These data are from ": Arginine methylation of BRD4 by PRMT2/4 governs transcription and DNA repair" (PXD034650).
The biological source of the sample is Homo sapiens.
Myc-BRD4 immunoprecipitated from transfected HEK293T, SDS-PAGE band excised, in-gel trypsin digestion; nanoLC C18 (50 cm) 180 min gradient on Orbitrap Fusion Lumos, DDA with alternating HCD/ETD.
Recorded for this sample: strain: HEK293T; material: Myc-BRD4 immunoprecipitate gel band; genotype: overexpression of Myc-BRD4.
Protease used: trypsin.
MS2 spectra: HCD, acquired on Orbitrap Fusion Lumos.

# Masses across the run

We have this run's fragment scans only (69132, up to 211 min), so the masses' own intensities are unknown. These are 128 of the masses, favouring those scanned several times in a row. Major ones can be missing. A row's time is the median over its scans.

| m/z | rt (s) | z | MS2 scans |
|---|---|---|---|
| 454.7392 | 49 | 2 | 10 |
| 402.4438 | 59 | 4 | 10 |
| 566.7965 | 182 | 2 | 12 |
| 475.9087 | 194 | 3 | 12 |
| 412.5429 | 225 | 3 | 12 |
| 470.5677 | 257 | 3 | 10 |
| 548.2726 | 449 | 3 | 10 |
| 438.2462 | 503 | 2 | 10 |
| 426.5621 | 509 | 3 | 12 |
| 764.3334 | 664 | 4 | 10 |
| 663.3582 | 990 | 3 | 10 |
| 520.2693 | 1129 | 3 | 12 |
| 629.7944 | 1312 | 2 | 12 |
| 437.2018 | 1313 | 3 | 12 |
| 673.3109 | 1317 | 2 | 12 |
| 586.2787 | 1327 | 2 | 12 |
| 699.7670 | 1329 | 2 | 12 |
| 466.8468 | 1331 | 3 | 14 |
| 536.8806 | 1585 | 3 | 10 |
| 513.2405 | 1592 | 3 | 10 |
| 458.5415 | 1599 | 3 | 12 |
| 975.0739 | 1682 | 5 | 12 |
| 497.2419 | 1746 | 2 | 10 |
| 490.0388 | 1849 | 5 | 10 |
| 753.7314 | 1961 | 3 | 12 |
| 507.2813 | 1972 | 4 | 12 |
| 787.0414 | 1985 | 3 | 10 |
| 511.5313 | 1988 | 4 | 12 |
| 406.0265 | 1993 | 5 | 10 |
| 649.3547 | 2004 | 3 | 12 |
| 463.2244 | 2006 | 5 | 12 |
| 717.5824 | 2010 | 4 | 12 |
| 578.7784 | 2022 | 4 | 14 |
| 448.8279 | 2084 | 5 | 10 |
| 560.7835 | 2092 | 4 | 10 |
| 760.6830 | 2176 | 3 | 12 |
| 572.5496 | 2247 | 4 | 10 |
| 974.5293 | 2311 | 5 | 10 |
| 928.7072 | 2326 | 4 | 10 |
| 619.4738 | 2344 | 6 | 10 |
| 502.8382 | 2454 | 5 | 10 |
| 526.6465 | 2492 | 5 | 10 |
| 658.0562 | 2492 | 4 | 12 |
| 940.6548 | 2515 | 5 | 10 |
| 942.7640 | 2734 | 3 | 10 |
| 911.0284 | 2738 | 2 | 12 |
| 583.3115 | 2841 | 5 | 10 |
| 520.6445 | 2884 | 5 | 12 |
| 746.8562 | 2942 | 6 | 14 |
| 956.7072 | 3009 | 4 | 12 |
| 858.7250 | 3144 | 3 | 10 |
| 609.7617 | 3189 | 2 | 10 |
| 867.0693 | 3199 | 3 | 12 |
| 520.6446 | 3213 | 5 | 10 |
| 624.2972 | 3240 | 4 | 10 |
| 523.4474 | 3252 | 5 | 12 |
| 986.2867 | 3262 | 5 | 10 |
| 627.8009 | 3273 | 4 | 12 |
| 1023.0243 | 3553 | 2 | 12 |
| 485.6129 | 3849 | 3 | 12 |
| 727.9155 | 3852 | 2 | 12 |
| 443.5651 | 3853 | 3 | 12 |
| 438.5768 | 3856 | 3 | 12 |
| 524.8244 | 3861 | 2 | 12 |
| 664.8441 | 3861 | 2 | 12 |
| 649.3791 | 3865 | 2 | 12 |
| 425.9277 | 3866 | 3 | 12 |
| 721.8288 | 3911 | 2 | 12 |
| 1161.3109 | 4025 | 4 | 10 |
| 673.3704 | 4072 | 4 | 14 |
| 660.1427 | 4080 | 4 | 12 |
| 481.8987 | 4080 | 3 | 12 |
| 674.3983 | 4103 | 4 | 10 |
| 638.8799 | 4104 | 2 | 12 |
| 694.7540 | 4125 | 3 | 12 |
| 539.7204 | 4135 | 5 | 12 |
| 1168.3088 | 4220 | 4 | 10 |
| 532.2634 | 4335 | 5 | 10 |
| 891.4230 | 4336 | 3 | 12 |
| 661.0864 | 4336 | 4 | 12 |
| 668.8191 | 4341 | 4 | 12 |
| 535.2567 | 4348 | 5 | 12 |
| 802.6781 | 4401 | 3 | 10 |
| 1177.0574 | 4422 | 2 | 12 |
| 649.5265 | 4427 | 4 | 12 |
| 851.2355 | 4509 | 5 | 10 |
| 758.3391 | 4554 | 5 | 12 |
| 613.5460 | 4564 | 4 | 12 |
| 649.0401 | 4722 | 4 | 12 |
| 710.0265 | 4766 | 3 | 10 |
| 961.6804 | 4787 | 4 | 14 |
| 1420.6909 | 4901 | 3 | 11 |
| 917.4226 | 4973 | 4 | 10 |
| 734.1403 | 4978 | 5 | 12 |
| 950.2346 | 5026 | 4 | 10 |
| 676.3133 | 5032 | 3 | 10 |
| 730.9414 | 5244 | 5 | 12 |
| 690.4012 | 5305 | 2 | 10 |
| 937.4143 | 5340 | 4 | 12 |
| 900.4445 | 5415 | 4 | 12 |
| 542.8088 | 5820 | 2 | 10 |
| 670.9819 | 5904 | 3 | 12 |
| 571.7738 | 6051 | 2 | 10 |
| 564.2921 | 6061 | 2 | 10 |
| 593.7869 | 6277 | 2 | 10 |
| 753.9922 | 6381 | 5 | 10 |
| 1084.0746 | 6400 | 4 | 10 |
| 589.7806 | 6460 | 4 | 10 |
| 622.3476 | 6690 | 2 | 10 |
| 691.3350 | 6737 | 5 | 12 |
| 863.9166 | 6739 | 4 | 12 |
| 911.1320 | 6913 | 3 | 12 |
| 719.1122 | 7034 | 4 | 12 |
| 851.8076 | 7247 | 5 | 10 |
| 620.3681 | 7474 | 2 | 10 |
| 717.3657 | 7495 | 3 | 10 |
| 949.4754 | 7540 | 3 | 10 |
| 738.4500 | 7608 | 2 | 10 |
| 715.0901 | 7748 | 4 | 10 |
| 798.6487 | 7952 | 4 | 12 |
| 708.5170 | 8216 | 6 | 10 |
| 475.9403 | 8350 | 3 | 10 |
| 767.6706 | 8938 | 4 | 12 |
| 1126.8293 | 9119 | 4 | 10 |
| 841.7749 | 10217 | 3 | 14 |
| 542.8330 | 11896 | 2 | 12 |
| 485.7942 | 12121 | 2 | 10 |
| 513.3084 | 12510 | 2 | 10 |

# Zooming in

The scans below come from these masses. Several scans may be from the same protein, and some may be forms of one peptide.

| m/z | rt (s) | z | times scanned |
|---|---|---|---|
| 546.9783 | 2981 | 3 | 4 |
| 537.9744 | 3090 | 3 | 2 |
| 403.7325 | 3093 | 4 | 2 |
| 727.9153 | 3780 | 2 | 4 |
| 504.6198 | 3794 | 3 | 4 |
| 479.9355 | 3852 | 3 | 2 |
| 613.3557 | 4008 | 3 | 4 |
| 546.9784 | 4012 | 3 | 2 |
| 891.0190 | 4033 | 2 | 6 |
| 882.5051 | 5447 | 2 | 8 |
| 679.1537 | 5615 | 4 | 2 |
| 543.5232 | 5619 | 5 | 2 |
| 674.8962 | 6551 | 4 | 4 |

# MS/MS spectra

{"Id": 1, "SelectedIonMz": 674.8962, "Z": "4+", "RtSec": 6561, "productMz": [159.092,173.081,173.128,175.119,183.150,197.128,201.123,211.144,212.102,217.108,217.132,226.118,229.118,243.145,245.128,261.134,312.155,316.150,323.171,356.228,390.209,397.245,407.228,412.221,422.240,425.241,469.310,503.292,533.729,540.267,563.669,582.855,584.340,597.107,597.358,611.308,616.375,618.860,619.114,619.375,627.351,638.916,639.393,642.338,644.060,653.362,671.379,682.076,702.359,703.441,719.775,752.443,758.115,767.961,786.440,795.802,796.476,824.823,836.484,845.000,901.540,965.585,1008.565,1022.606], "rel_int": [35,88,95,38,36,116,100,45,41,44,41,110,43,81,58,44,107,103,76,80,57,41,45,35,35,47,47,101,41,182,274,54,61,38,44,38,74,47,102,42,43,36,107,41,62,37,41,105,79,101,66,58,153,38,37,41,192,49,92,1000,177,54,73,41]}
Suggested sequence: (pyro)-QLSLDINKLPGEKLGRVVHIIQSR
Certainty: 0.99
Interpreted peaks:
m/z 173.13: internal LS-28
m/z 175.12: y1
m/z 183.15: internal LP-28
m/z 197.13: a2
m/z 201.12: internal LS
m/z 211.14: internal LP
m/z 229.12: internal LD
m/z 243.15: y4-18^2
m/z 245.13: y2-17
m/z 312.16: b3
m/z 316.15: internal SLD
m/z 356.23: internal INK
m/z 390.21: y3
m/z 397.25: a4
m/z 407.23: b4-18
m/z 412.22: internal PGEK
m/z 425.24: b4
m/z 469.31: internal INKL
m/z 503.29: y4
m/z 540.27: b5
m/z 563.67: y15^3
m/z 582.86: y10^2
m/z 597.11: y21^4
m/z 597.36: y21^4 isotope
m/z 616.38: y5
m/z 639.39: y11^2
m/z 644.06: y17^3
m/z 653.36: b6
m/z 682.08: y18^3
m/z 703.44: y12^2
m/z 719.78: y19^3
m/z 758.12: y20^3
m/z 767.96: y13^2
m/z 786.44: b15-18^2
m/z 795.80: y21^3
m/z 796.48: y14^2
m/z 824.82: y22^3
m/z 836.48: y15-17^2
m/z 845.00: y15^2
m/z 901.54: y16^2
m/z 965.59: y17^2
m/z 1008.57: b9
m/z 1022.61: y18^2

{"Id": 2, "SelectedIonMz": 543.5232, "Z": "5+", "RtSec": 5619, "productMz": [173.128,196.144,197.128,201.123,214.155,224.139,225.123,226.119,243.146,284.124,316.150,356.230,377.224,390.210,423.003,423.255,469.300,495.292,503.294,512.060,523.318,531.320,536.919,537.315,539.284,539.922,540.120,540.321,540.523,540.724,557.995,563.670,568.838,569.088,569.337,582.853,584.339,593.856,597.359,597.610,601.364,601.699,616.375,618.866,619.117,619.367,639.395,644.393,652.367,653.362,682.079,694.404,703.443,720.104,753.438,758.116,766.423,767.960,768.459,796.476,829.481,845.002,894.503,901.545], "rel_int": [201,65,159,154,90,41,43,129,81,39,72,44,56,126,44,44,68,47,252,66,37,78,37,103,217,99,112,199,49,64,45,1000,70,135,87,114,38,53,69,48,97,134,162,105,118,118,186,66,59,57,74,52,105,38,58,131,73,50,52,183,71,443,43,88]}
Relative to scan 1, this peptide measures about 17.02 Da heavier. The peaks in common include scan 1's y12^2, y13^2, y14^2, y15^2, y15^3, y16^2, y18^3 and y20^3.
Suggested sequence: QLSLDINKLPGEKLGRVVHIIQSR
Certainty: 0.99
Interpreted peaks:
m/z 173.13: internal LS-28
m/z 201.12: internal LS
m/z 214.16: a2
m/z 224.14: b2-18
m/z 225.12: b2-17
m/z 243.15: y4-18^2
m/z 284.12: internal PGE
m/z 316.15: internal SLD
m/z 356.23: internal INK
m/z 377.22: y6^2
m/z 390.21: y3
m/z 469.30: y12^3
m/z 495.29: y22^5
m/z 503.29: y4
m/z 531.32: y14^3
m/z 539.28: b5-18
m/z 539.92: precursor-18^5
m/z 540.12: precursor-17^5
m/z 540.32: precursor-17^5 isotope
m/z 540.52: precursor-17^5 2nd isotope
m/z 540.72: precursor-17^5 3rd isotope
m/z 563.67: y15^3
m/z 582.85: y10^2
m/z 601.36: y16^3
m/z 601.70: y16^3 isotope
m/z 616.38: y5
m/z 639.40: y11^2
m/z 652.37: b6-18
m/z 682.08: y18^3
m/z 703.44: y12^2
m/z 753.44: y6
m/z 758.12: y20^3
m/z 767.96: y13^2
m/z 768.46: y13^2 isotope
m/z 796.48: y14^2
m/z 845.00: y15^2
m/z 894.50: b8-18
m/z 901.55: y16^2

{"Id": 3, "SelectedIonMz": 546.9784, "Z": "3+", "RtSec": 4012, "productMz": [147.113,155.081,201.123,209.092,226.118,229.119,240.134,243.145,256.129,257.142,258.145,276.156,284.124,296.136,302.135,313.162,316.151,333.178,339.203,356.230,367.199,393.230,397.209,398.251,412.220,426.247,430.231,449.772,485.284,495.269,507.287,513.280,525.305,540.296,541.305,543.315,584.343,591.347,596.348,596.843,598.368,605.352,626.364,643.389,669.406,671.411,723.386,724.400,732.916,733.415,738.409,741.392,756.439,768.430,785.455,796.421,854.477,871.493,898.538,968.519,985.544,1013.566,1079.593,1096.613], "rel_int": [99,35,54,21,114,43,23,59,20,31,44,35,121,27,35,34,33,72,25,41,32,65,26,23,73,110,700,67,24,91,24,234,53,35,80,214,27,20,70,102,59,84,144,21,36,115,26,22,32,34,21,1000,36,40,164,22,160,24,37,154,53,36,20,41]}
Suggested sequence: (fo)-RQLSLDINKLPGEK
Certainty: 0.85
Runners-up: something unlisted (0.15)
Interpreted peaks:
m/z 147.11: y1
m/z 155.08: internal PG
m/z 201.12: internal LS
m/z 229.12: internal LD
m/z 243.15: internal NK
m/z 257.14: b4^2
m/z 258.15: y2-18
m/z 276.16: y2
m/z 284.12: internal PGE
m/z 296.14: b2-17
m/z 313.16: b2
m/z 316.15: y3-17
m/z 333.18: y3
m/z 356.23: internal INK
m/z 393.23: y7^2
m/z 397.21: internal LPGE
m/z 398.25: a3
m/z 412.22: y4-18
m/z 426.25: b3
m/z 430.23: y4
m/z 449.77: y8^2
m/z 485.28: a4
m/z 495.27: b4-18
m/z 507.29: y9^2
m/z 513.28: b4
m/z 525.31: y5-18
m/z 540.30: b9-17^2
m/z 541.31: precursor-17^3
m/z 543.32: y5
m/z 596.35: b10-18^2
m/z 596.84: b10-17^2
m/z 598.37: a5
m/z 605.35: b10^2
m/z 626.36: b5
m/z 671.41: y6
m/z 723.39: b6-18
m/z 741.39: b6
m/z 768.43: y7-17
m/z 785.46: y7
m/z 854.48: b7
m/z 898.54: y8
m/z 968.52: b8
m/z 1013.57: y9
m/z 1079.59: b9-17
m/z 1096.61: b9

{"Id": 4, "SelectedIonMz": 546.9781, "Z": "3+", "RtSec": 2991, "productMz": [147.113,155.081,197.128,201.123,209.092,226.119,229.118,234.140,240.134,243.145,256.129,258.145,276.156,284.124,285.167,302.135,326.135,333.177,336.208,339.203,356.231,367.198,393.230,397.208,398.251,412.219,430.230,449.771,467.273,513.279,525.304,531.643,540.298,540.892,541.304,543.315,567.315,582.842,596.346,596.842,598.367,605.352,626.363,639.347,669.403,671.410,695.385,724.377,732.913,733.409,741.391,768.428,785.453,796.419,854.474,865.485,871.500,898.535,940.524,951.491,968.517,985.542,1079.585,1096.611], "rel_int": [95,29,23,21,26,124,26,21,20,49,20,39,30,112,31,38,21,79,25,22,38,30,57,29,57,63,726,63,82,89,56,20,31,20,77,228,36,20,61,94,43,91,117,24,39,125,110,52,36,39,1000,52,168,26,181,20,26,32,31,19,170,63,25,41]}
The same precursor as scan 3, but 17 min earlier. A modification may sit on another residue here, which would move the fragments between the two sites. The peaks in common include scan 3's y3, y4, y5, y6, y7, y7^2, y8 and y8^2.
Suggested sequence: RQLS(fo)LDINKLPGEK
Certainty: 0.85
Runners-up: something unlisted (0.15)
Interpreted peaks:
m/z 147.11: y1
m/z 155.08: internal PG
m/z 201.12: internal LS(fo)-28
m/z 229.12: internal LS(fo)
m/z 243.15: internal NK
m/z 258.15: y2-18
m/z 276.16: y2
m/z 284.12: internal PGE
m/z 285.17: b2
m/z 333.18: y3
m/z 336.21: y6^2
m/z 356.23: internal INK
m/z 393.23: y7^2
m/z 397.21: internal LPGE
m/z 398.25: b3
m/z 412.22: y4-18
m/z 430.23: y4
m/z 449.77: y8^2
m/z 513.28: b4
m/z 525.30: y5-18
m/z 540.30: b9-17^2
m/z 541.30: precursor-17^3
m/z 543.32: y5
m/z 596.35: b10-18^2
m/z 596.84: b10-17^2
m/z 598.37: a5
m/z 605.35: b10^2
m/z 626.36: b5
m/z 671.41: y6
m/z 732.91: y13-18^2
m/z 733.41: y13-18^2 isotope
m/z 741.39: b6
m/z 768.43: y7-17
m/z 785.45: y7
m/z 854.47: b7
m/z 898.54: y8
m/z 940.52: a8
m/z 951.49: b8-17
m/z 968.52: b8
m/z 1079.59: b9-17
m/z 1096.61: b9

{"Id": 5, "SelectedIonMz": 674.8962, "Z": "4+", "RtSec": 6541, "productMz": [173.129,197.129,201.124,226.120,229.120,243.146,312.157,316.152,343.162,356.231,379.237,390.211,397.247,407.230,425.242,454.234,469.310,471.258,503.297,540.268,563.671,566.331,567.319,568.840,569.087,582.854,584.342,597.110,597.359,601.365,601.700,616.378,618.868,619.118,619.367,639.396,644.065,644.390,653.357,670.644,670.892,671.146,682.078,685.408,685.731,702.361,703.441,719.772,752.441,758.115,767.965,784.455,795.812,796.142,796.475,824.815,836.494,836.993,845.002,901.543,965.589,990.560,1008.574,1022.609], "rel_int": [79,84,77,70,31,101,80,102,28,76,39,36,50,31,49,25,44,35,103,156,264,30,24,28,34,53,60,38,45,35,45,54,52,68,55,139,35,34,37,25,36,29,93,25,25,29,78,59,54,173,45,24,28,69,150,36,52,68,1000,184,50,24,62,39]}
Same precursor as scan 1 and at about the same time. Shared peaks include that scan's y17^3, y18^2, y18^3, y19^3, y20^3, y21^3, y21^4 and y22^3.
Suggested sequence: (pyro)-QLSLDINKLPGEKLGRVVHIIQSR
Certainty: 0.99
Interpreted peaks:
m/z 173.13: internal LS-28
m/z 197.13: a2
m/z 201.12: internal LS
m/z 229.12: internal LD
m/z 243.15: y4-18^2
m/z 312.16: b3
m/z 316.15: internal SLD
m/z 343.16: internal DIN
m/z 356.23: internal INK
m/z 390.21: y3
m/z 397.25: a4
m/z 407.23: b4-18
m/z 425.24: b4
m/z 471.26: internal DINK
m/z 503.30: y4
m/z 540.27: b5
m/z 563.67: y15^3
m/z 582.85: y10^2
m/z 597.11: y21^4
m/z 597.36: y21^4 isotope
m/z 601.37: y16^3
m/z 601.70: y16^3 isotope
m/z 616.38: y5
m/z 618.87: y22^4
m/z 619.12: y22^4 isotope
m/z 619.37: y22^4 2nd isotope
m/z 639.40: y11^2
m/z 644.07: y17^3
m/z 653.36: b6
m/z 670.64: precursor-17^4
m/z 670.89: precursor-17^4 isotope
m/z 671.15: precursor-17^4 2nd isotope
m/z 682.08: y18^3
m/z 703.44: y12^2
m/z 719.77: y19^3
m/z 758.12: y20^3
m/z 767.97: y13^2
m/z 795.81: y21^3
m/z 796.14: y21^3 isotope
m/z 796.48: y14^2
m/z 824.82: y22^3
m/z 836.49: y15-17^2
m/z 836.99: y15-17^2 isotope
m/z 845.00: y15^2
m/z 901.54: y16^2
m/z 965.59: y17^2
m/z 990.56: b9-18
m/z 1008.57: b9
m/z 1022.61: y18^2

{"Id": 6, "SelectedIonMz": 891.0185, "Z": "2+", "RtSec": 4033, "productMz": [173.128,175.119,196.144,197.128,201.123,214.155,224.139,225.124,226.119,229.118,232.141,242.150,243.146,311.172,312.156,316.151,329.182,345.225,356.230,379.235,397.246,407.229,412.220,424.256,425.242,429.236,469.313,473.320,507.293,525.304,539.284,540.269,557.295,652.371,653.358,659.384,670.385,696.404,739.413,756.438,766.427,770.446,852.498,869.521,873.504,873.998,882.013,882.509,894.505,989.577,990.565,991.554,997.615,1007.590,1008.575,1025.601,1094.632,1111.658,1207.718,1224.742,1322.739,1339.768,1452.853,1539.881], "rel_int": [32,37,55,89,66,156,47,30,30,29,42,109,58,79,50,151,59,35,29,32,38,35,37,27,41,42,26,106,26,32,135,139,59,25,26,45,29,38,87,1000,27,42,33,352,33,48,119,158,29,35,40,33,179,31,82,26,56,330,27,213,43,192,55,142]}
Suggested sequence: QLSLDINKLPGEKLGR
Certainty: 0.99
Interpreted peaks:
m/z 173.13: internal LS-28
m/z 175.12: y1
m/z 201.12: internal LS
m/z 214.16: a2
m/z 224.14: b2-18
m/z 225.12: b2-17
m/z 229.12: internal LD
m/z 232.14: y2
m/z 242.15: b2
m/z 243.15: internal NK
m/z 311.17: b3-18
m/z 312.16: b3-17
m/z 316.15: internal SLD
m/z 329.18: b3
m/z 345.23: y3
m/z 356.23: internal INK
m/z 412.22: internal PGEK
m/z 424.26: b4-18
m/z 425.24: b4-17
m/z 429.24: internal LSLD
m/z 469.31: internal INKL
m/z 473.32: y4
m/z 525.30: internal PGEKL
m/z 539.28: b5-18
m/z 540.27: b5-17
m/z 557.30: b5
m/z 652.37: b6-18
m/z 653.36: b6-17
m/z 659.38: y6
m/z 739.41: y7-17
m/z 756.44: y7
m/z 770.45: y14^2
m/z 852.50: y8-17
m/z 869.52: y8
m/z 882.01: precursor-18^2
m/z 882.51: precursor-17^2
m/z 894.51: b8-18
m/z 997.62: y9
m/z 1007.59: b9-18
m/z 1008.58: b9-17
m/z 1025.60: b9
m/z 1094.63: y10-17
m/z 1111.66: y10
m/z 1207.72: y11-17
m/z 1224.74: y11
m/z 1322.74: y12-17
m/z 1339.77: y12
m/z 1452.85: y13
m/z 1539.88: y14

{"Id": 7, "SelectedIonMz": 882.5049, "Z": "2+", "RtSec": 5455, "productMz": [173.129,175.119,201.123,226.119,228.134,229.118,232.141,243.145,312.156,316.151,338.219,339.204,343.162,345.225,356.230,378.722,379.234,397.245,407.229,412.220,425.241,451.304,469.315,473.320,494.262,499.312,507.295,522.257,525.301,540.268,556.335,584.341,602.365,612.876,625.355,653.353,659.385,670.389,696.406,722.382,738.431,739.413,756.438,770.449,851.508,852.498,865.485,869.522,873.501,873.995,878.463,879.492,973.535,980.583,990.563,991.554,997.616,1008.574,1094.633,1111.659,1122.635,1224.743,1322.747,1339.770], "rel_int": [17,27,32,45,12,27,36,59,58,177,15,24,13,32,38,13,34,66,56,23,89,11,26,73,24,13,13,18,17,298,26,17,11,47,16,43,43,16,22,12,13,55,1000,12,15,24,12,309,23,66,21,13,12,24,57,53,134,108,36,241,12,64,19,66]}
Relative to scan 6, this peptide measures about 17.03 Da lighter. Recurring here: scan 6's y6, y7, y8, y9, y10, y11, y12 and y14^2. Moved by the same mass: scan 6's b3 to 312.16, b5 to 540.27, b9 to 1008.57.
Suggested sequence: (pyro)-QLSLDINKLPGEKLGR
Certainty: 0.99
Interpreted peaks:
m/z 173.13: internal LS-28
m/z 175.12: y1
m/z 201.12: internal LS
m/z 228.13: internal IN
m/z 229.12: internal LD
m/z 232.14: y2
m/z 243.15: internal NK
m/z 312.16: b3
m/z 316.15: internal SLD
m/z 343.16: internal DIN
m/z 345.23: y3
m/z 356.23: internal INK
m/z 397.25: a4
m/z 407.23: b4-18
m/z 412.22: internal PGEK
m/z 425.24: b4
m/z 469.32: internal INKL
m/z 473.32: y4
m/z 499.31: y9^2
m/z 522.26: b5-18
m/z 525.30: internal PGEKL
m/z 540.27: b5
m/z 556.34: y10^2
m/z 602.37: y5
m/z 612.88: y11^2
m/z 625.36: a6
m/z 653.35: b6
m/z 659.39: y6
m/z 670.39: y12^2
m/z 738.43: y7-18
m/z 739.41: y7-17
m/z 756.44: y7
m/z 770.45: y14^2
m/z 851.51: y8-18
m/z 852.50: y8-17
m/z 869.52: y8
m/z 873.50: precursor-18^2
m/z 874.00: precursor-17^2
m/z 878.46: b8-17
m/z 980.58: y9-17
m/z 990.56: b9-18
m/z 991.55: b9-17
m/z 997.62: y9
m/z 1008.57: b9
m/z 1094.63: y10-17
m/z 1111.66: y10
m/z 1224.74: y11
m/z 1322.75: y12-17
m/z 1339.77: y12

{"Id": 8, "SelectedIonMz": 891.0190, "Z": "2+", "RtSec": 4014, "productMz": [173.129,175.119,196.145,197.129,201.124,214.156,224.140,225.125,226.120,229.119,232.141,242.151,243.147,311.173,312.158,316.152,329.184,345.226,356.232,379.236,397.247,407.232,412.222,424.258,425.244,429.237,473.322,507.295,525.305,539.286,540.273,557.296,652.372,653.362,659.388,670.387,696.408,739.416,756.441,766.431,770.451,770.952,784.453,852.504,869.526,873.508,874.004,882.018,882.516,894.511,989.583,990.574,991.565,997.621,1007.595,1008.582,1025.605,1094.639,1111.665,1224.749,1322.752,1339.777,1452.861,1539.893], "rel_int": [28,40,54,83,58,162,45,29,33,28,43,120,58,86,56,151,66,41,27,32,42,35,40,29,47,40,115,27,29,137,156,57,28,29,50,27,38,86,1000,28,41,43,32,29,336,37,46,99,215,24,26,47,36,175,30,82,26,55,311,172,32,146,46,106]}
The same precursor as scan 6 and at about the same time. The peaks in common include that scan's y8, y9, y10, y11, y12, y13, y14 and y14^2.
Suggested sequence: QLSLDINKLPGEKLGR
Certainty: 0.99
Interpreted peaks:
m/z 173.13: internal LS-28
m/z 175.12: y1
m/z 201.12: internal LS
m/z 214.16: a2
m/z 224.14: b2-18
m/z 225.13: b2-17
m/z 229.12: internal LD
m/z 232.14: y2
m/z 242.15: b2
m/z 243.15: internal NK
m/z 311.17: b3-18
m/z 312.16: b3-17
m/z 316.15: internal SLD
m/z 329.18: b3
m/z 345.23: y3
m/z 356.23: internal INK
m/z 412.22: internal PGEK
m/z 424.26: b4-18
m/z 425.24: b4-17
m/z 429.24: internal LSLD
m/z 473.32: y4
m/z 525.31: internal PGEKL
m/z 539.29: b5-18
m/z 540.27: b5-17
m/z 557.30: b5
m/z 652.37: b6-18
m/z 659.39: y6
m/z 670.39: b6
m/z 739.42: y7-17
m/z 756.44: y7
m/z 770.45: y14^2
m/z 770.95: y14^2 isotope
m/z 852.50: y8-17
m/z 869.53: y8
m/z 882.02: precursor-18^2
m/z 882.52: precursor-17^2
m/z 894.51: b8-18
m/z 997.62: y9
m/z 1007.60: b9-18
m/z 1008.58: b9-17
m/z 1025.61: b9
m/z 1094.64: y10-17
m/z 1111.67: y10
m/z 1224.75: y11
m/z 1322.75: y12-17
m/z 1339.78: y12
m/z 1452.86: y13
m/z 1539.89: y14

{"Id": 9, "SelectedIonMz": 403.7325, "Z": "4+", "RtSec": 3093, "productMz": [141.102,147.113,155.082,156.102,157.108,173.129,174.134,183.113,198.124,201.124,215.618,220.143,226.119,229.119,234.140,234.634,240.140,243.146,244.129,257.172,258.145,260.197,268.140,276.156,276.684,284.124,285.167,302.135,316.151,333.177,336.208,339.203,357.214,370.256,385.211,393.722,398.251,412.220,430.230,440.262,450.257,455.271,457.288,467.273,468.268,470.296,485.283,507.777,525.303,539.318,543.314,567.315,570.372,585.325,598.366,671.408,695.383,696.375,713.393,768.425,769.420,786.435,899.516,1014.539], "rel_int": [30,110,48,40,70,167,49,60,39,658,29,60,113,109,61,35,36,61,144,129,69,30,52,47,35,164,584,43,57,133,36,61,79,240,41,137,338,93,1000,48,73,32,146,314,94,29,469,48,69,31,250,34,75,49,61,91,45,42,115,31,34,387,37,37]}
Against scan 4, the neutral mass is about 27.01 Da lighter. Shared peaks include scan 4's b3, y1, y2, y3, y4, y5, y6 and y6^2.
Suggested sequence: RQLSLDIN(deam)KLPGEK
Certainty: 0.99
Interpreted peaks:
m/z 147.11: y1
m/z 155.08: internal PG
m/z 173.13: internal LS-28
m/z 183.11: internal LS-18
m/z 201.12: internal LS
m/z 215.62: y4^2
m/z 229.12: internal LD
m/z 234.14: b4-18^2
m/z 234.63: b4-17^2
m/z 243.15: b4^2
m/z 244.13: internal N(deam)K
m/z 257.17: a2
m/z 258.15: y2-18
m/z 268.14: b2-17
m/z 276.16: y2
m/z 284.12: internal PGE
m/z 285.17: b2
m/z 316.15: y3-17
m/z 333.18: y3
m/z 336.21: y6^2
m/z 357.21: internal IN(deam)K
m/z 370.26: a3
m/z 385.21: y7-17^2
m/z 393.72: y7^2
m/z 398.25: b3
m/z 412.22: y4-18
m/z 430.23: y4
m/z 457.29: a4
m/z 467.27: b4-18
m/z 470.30: internal IN(deam)KL
m/z 485.28: b4
m/z 507.78: y9^2
m/z 525.30: y5-18
m/z 543.31: y5
m/z 570.37: a5
m/z 598.37: b5
m/z 671.41: y6
m/z 695.38: b6-18
m/z 696.38: b6-17
m/z 713.39: b6
m/z 768.43: y7-18
m/z 786.44: y7
m/z 899.52: y8
m/z 1014.54: y9

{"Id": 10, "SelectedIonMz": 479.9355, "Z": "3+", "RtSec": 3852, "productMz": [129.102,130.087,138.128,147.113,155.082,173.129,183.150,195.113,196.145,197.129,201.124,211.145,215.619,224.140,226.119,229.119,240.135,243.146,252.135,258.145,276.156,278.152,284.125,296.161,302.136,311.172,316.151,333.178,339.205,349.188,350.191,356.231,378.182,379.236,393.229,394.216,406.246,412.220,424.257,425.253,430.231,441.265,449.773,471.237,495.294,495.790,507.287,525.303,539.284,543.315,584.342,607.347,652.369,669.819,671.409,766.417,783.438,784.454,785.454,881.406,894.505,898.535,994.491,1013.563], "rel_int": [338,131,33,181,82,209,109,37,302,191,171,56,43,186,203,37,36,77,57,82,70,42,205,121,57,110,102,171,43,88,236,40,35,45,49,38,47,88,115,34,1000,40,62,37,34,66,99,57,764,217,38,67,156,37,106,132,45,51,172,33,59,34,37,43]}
Against scan 7, the neutral mass is about 326.21 Da lighter. Shifted by that mass: scan 7's y4 to 147.11 (y1 here), y5 to 276.16 (y2 here), y6 to 333.18 (y3 here), y7 to 430.23 (y4 here), y8 to 543.32 (y5 here).
Suggested sequence: (pyro)-QLSLDINKLPGEK
Certainty: 0.99
Interpreted peaks:
m/z 129.10: y1-18
m/z 130.09: y1-17
m/z 147.11: y1
m/z 197.13: a2
m/z 215.62: y4^2
m/z 258.15: y2-18
m/z 276.16: y2
m/z 284.13: internal PGE
m/z 316.15: y3-17
m/z 333.18: y3
m/z 356.23: internal INK
m/z 393.23: y7^2
m/z 412.22: y4-18
m/z 430.23: y4
m/z 449.77: y8^2
m/z 495.79: b9-18^2
m/z 507.29: y9^2
m/z 525.30: y5-18
m/z 543.32: y5
m/z 607.35: y11^2
m/z 671.41: y6
m/z 785.45: y7
m/z 898.54: y8
m/z 1013.56: y9

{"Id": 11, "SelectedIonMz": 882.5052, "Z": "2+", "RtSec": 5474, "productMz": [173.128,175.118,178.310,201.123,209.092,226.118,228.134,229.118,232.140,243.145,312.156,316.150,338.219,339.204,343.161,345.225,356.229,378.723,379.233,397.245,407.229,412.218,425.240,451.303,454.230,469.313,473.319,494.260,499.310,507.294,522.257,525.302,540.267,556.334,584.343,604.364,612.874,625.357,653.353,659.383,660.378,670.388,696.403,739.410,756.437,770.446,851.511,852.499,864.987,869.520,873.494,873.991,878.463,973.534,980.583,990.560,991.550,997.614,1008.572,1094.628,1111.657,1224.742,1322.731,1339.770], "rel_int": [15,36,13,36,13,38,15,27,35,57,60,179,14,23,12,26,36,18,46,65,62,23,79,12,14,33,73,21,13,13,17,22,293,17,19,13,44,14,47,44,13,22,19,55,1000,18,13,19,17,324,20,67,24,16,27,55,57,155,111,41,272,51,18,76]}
The same precursor as scan 7 and at about the same time. Shared peaks include that scan's y9^2, y10, y10^2, y11, y11^2, y12, y12^2 and y14^2.
Suggested sequence: (pyro)-QLSLDINKLPGEKLGR
Certainty: 0.99
Interpreted peaks:
m/z 173.13: internal LS-28
m/z 175.12: y1
m/z 201.12: internal LS
m/z 228.13: internal IN
m/z 229.12: internal LD
m/z 232.14: y2
m/z 243.15: internal NK
m/z 312.16: b3
m/z 316.15: internal SLD
m/z 343.16: internal DIN
m/z 345.23: y3
m/z 356.23: internal INK
m/z 397.25: a4
m/z 407.23: b4-18
m/z 412.22: internal PGEK
m/z 425.24: b4
m/z 469.31: internal INKL
m/z 473.32: y4
m/z 499.31: y9^2
m/z 522.26: b5-18
m/z 525.30: internal PGEKL
m/z 540.27: b5
m/z 556.33: y10^2
m/z 604.36: y11-17^2
m/z 612.87: y11^2
m/z 625.36: a6
m/z 653.35: b6
m/z 659.38: y6
m/z 670.39: y12^2
m/z 739.41: y7-17
m/z 756.44: y7
m/z 770.45: y14^2
m/z 851.51: y8-18
m/z 852.50: y8-17
m/z 869.52: y8
m/z 873.49: precursor-18^2
m/z 873.99: precursor-17^2
m/z 878.46: b8-17
m/z 980.58: y9-17
m/z 990.56: b9-18
m/z 991.55: b9-17
m/z 997.61: y9
m/z 1008.57: b9
m/z 1094.63: y10-17
m/z 1111.66: y10
m/z 1224.74: y11
m/z 1322.73: y12-17
m/z 1339.77: y12

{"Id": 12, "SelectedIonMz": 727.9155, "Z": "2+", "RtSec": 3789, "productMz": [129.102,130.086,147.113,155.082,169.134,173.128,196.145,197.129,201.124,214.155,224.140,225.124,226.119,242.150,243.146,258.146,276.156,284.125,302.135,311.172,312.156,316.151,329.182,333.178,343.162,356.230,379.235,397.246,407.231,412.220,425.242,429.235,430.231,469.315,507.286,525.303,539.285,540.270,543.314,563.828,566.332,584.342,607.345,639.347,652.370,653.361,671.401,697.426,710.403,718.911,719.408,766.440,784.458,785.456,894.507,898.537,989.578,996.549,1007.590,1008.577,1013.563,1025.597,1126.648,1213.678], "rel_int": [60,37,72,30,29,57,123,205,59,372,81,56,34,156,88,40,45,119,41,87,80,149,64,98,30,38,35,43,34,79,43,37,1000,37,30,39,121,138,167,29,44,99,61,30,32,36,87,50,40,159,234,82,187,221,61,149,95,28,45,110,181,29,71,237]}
Against scan 10, this peptide measures about 17.03 Da heavier. The peaks in common include scan 10's y3, y4, y5, y7, y8, y9, y9^2 and y11^2.
Suggested sequence: QLSLDINKLPGEK
Certainty: 0.99
Interpreted peaks:
m/z 129.10: y1-18
m/z 130.09: y1-17
m/z 147.11: y1
m/z 155.08: internal PG
m/z 173.13: internal LS-28
m/z 201.12: internal LS
m/z 214.16: a2
m/z 224.14: b2-18
m/z 225.12: b2-17
m/z 242.15: b2
m/z 243.15: internal NK
m/z 258.15: y2-18
m/z 276.16: y2
m/z 284.13: internal PGE
m/z 311.17: b3-18
m/z 312.16: b3-17
m/z 316.15: y3-17
m/z 329.18: b3
m/z 333.18: y3
m/z 343.16: internal DIN
m/z 356.23: internal INK
m/z 412.22: y4-18
m/z 425.24: b4-17
m/z 429.24: internal LSLD
m/z 430.23: y4
m/z 469.32: internal INKL
m/z 507.29: y9^2
m/z 525.30: y5-18
m/z 539.29: b5-18
m/z 540.27: b5-17
m/z 543.31: y5
m/z 563.83: y10^2
m/z 607.35: y11^2
m/z 652.37: b6-18
m/z 718.91: precursor-18^2
m/z 719.41: precursor-17^2
m/z 785.46: y7
m/z 894.51: b8-18
m/z 898.54: y8
m/z 1007.59: b9-18
m/z 1008.58: b9-17
m/z 1013.56: y9
m/z 1025.60: b9
m/z 1126.65: y10
m/z 1213.68: y11

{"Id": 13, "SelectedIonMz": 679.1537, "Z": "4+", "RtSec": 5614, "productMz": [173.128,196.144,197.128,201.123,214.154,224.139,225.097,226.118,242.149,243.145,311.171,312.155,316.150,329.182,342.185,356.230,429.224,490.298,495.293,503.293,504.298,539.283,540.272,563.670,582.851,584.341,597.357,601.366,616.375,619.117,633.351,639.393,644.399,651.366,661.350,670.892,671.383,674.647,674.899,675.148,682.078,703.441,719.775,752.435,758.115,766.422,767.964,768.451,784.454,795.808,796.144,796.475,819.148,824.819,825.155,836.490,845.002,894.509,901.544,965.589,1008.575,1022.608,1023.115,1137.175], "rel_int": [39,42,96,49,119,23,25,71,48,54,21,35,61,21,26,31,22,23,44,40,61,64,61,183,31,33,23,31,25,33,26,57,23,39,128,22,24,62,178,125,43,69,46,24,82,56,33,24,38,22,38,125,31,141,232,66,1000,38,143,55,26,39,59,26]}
Same neutral mass as scan 2, at another charge and at about the same time. Shared peaks include scan 2's y13^2, y14^2, y15^2, y15^3, y16^2, y16^3, y18^3 and y20^3.
Suggested sequence: QLSLDINKLPGEKLGRVVHIIQSR
Certainty: 0.99
Interpreted peaks:
m/z 173.13: internal LS-28
m/z 201.12: internal LS
m/z 214.15: a2
m/z 224.14: b2-18
m/z 242.15: b2
m/z 243.15: y4-18^2
m/z 311.17: b3-18
m/z 312.16: b3-17
m/z 316.15: internal SLD
m/z 329.18: b3
m/z 356.23: internal INK
m/z 503.29: y4
m/z 504.30: b9-18^2
m/z 539.28: b5-18
m/z 540.27: b5-17
m/z 563.67: y15^3
m/z 582.85: y10^2
m/z 601.37: y16^3
m/z 616.38: y5
m/z 639.39: y11^2
m/z 674.65: precursor-18^4
m/z 674.90: precursor-17^4
m/z 675.15: precursor-17^4 isotope
m/z 682.08: y18^3
m/z 703.44: y12^2
m/z 719.78: y19^3
m/z 758.12: y20^3
m/z 767.96: y13^2
m/z 795.81: y21^3
m/z 796.14: y21^3 isotope
m/z 796.48: y14^2
m/z 824.82: y22^3
m/z 825.16: y22^3 isotope
m/z 836.49: y15-17^2
m/z 845.00: y15^2
m/z 894.51: b8-18
m/z 901.54: y16^2
m/z 965.59: y17^2
m/z 1008.58: b9-17
m/z 1022.61: y18^2
m/z 1023.12: y18^2 isotope

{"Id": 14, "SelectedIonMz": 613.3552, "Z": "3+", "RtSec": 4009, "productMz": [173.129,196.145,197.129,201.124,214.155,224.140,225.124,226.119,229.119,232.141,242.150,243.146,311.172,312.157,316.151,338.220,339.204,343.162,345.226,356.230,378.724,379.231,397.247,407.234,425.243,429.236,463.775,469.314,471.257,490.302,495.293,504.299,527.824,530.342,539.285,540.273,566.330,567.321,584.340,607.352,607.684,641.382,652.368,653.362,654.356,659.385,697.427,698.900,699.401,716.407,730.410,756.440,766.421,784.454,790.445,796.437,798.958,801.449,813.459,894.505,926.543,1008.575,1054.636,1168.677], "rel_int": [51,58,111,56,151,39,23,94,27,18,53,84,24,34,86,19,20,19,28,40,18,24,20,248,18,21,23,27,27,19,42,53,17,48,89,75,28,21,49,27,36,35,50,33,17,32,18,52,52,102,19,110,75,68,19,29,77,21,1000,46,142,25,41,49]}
Against scan 8, this peptide measures about 57.02 Da heavier. The peaks in common include that scan's b2, y2 and y3. Shifted by that mass: that scan's y4 to 530.34, y6 to 716.41, y7 to 813.46, y8 to 926.54, y9 to 1054.64.
Suggested sequence: QLSLDINKLPGEK(cam)LGR
Certainty: 0.70
Runners-up: something unlisted (0.30)
Interpreted peaks:
m/z 173.13: internal LS-28
m/z 201.12: internal LS
m/z 214.16: a2
m/z 224.14: b2-18
m/z 225.12: b2-17
m/z 229.12: internal LD
m/z 232.14: y2
m/z 242.15: b2
m/z 243.15: internal NK
m/z 311.17: b3-18
m/z 312.16: b3-17
m/z 316.15: internal SLD
m/z 343.16: internal DIN
m/z 345.23: y3
m/z 356.23: internal INK
m/z 407.23: y7^2
m/z 425.24: b4-17
m/z 429.24: internal LSLD
m/z 463.78: y8^2
m/z 469.31: internal INKL
m/z 471.26: internal DINK
m/z 504.30: b9-18^2
m/z 527.82: y9^2
m/z 530.34: y4
m/z 539.29: b5-18
m/z 607.35: precursor-18^3
m/z 607.68: precursor-17^3
m/z 641.38: y11^2
m/z 652.37: b6-18
m/z 659.39: y5
m/z 698.90: y12^2
m/z 699.40: y12^2 isotope
m/z 716.41: y6
m/z 790.45: y14-17^2
m/z 796.44: y7-17
m/z 798.96: y14^2
m/z 813.46: y7
m/z 894.51: b8-18
m/z 926.54: y8
m/z 1008.58: b9-17
m/z 1054.64: y9
m/z 1168.68: y10

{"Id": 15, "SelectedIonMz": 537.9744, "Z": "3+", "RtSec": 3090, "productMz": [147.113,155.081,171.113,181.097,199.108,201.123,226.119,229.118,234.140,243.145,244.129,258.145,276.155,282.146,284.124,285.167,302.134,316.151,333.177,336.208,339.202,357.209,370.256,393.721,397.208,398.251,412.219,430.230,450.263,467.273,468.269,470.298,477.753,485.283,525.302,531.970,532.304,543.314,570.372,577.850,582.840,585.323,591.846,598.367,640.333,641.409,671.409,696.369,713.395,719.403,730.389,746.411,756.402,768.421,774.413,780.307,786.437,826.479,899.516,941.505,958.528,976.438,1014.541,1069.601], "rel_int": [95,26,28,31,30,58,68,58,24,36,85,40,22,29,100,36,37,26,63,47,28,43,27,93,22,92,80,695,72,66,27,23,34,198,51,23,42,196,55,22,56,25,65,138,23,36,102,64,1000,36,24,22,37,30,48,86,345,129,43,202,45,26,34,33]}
Same neutral mass as scan 9, in a different charge state and at about the same time. Recurring here: scan 9's y4, y5, y6, y6^2, y7, y7^2, y8 and y9.
Suggested sequence: RQLSLDIN(deam)KLPGEK
Certainty: 0.99
Interpreted peaks:
m/z 147.11: y1
m/z 155.08: internal PG
m/z 201.12: internal LS
m/z 229.12: internal LD
m/z 234.14: b4-18^2
m/z 243.15: b4^2
m/z 244.13: internal N(deam)K
m/z 258.15: y2-18
m/z 276.16: y2
m/z 284.12: internal PGE
m/z 285.17: b2
m/z 316.15: y3-17
m/z 333.18: y3
m/z 336.21: y6^2
m/z 370.26: a3
m/z 393.72: y7^2
m/z 397.21: internal LPGE
m/z 398.25: b3
m/z 412.22: y4-18
m/z 430.23: y4
m/z 450.26: y8^2
m/z 467.27: b4-18
m/z 470.30: internal IN(deam)KL
m/z 485.28: b4
m/z 525.30: y5-18
m/z 531.97: precursor-18^3
m/z 532.30: precursor-17^3
m/z 543.31: y5
m/z 570.37: a5
m/z 582.84: b10-18^2
m/z 591.85: b10^2
m/z 598.37: b5
m/z 671.41: y6
m/z 696.37: b6-17
m/z 713.40: b6
m/z 719.40: y13-18^2
m/z 768.42: y7-18
m/z 786.44: y7
m/z 826.48: b7
m/z 899.52: y8
m/z 941.51: b8
m/z 1014.54: y9
m/z 1069.60: b9

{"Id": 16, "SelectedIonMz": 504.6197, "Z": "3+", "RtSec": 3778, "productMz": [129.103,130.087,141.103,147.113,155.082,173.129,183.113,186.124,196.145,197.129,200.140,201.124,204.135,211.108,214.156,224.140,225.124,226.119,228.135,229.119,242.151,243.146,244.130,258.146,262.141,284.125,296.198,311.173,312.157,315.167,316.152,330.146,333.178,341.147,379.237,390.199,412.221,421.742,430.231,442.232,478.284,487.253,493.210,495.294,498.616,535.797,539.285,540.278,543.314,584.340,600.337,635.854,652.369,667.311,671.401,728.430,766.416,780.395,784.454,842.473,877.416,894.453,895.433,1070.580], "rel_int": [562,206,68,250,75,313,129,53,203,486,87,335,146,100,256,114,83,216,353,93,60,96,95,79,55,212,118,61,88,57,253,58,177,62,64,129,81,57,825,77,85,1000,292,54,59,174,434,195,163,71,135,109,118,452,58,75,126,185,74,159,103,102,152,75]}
Suggested sequence: QLSLDINKLPGE(cam)K
Certainty: 0.45
Runners-up: QLSLDINK(cam)LPGEK (0.25); something unlisted (0.30)
Interpreted peaks (first sequence):
m/z 129.10: y1-18
m/z 130.09: y1-17
m/z 147.11: y1
m/z 214.16: a2
m/z 224.14: b2-18
m/z 225.12: b2-17
m/z 242.15: b2
m/z 244.13: y4^2
m/z 311.17: b3-18
m/z 312.16: b3-17
m/z 315.17: y2-18
m/z 316.15: y2-17
m/z 333.18: y2
m/z 341.15: internal PGE(cam)
m/z 390.20: y3
m/z 421.74: y7^2
m/z 478.28: y8^2
m/z 487.25: y4
m/z 498.62: precursor-18^3
m/z 535.80: y9^2
m/z 539.29: b5-18
m/z 600.34: y5
m/z 635.85: y11^2
m/z 652.37: b6-18
m/z 728.43: y6
m/z 766.42: b7-18
m/z 842.47: y7
m/z 1070.58: y9

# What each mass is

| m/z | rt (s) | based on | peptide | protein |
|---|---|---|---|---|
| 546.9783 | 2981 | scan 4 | RQLS(fo)LDINKLPGEK | BRD4 (or a close relative) |
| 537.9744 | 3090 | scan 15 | RQLSLDIN(deam)KLPGEK | BRD4 (or a close relative) |
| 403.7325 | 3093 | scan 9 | RQLSLDIN(deam)KLPGEK | BRD4 (or a close relative) |
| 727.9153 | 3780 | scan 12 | QLSLDINKLPGEK | BRD4 (or a close relative) |
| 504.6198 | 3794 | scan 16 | QLSLDINKLPGE(cam)K (only a guess) | BRD4 (or a close relative), if the peptide is right |
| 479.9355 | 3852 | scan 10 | (pyro)-QLSLDINKLPGEK | BRD4 (or a close relative) |
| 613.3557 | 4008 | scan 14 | QLSLDINKLPGEK(cam)LGR (uncertain) | BRD4 (or a close relative), if the peptide is right |
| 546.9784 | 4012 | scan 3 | (fo)-RQLSLDINKLPGEK | BRD4 (or a close relative) |
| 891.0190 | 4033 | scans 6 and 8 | QLSLDINKLPGEKLGR | BRD4 (or a close relative) |
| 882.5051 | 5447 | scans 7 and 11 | (pyro)-QLSLDINKLPGEKLGR | BRD4 (or a close relative) |
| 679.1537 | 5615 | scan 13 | QLSLDINKLPGEKLGRVVHIIQSR | BRD4 |
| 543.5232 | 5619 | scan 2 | QLSLDINKLPGEKLGRVVHIIQSR | BRD4 |
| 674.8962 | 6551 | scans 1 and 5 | (pyro)-QLSLDINKLPGEKLGRVVHIIQSR | BRD4 |

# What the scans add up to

- Scans 1, 2, 3, 4, 5, 6, 7, 8, 9, 10, 11, 12, 13 and 15: 4 peptides of Bromodomain-containing protein 4 (BRD4, O60885). These scans cover residues 616-640 of its 1362 residues. 3 of the peptides could also come from a close relative. Scans 14 and 16 may belong here too.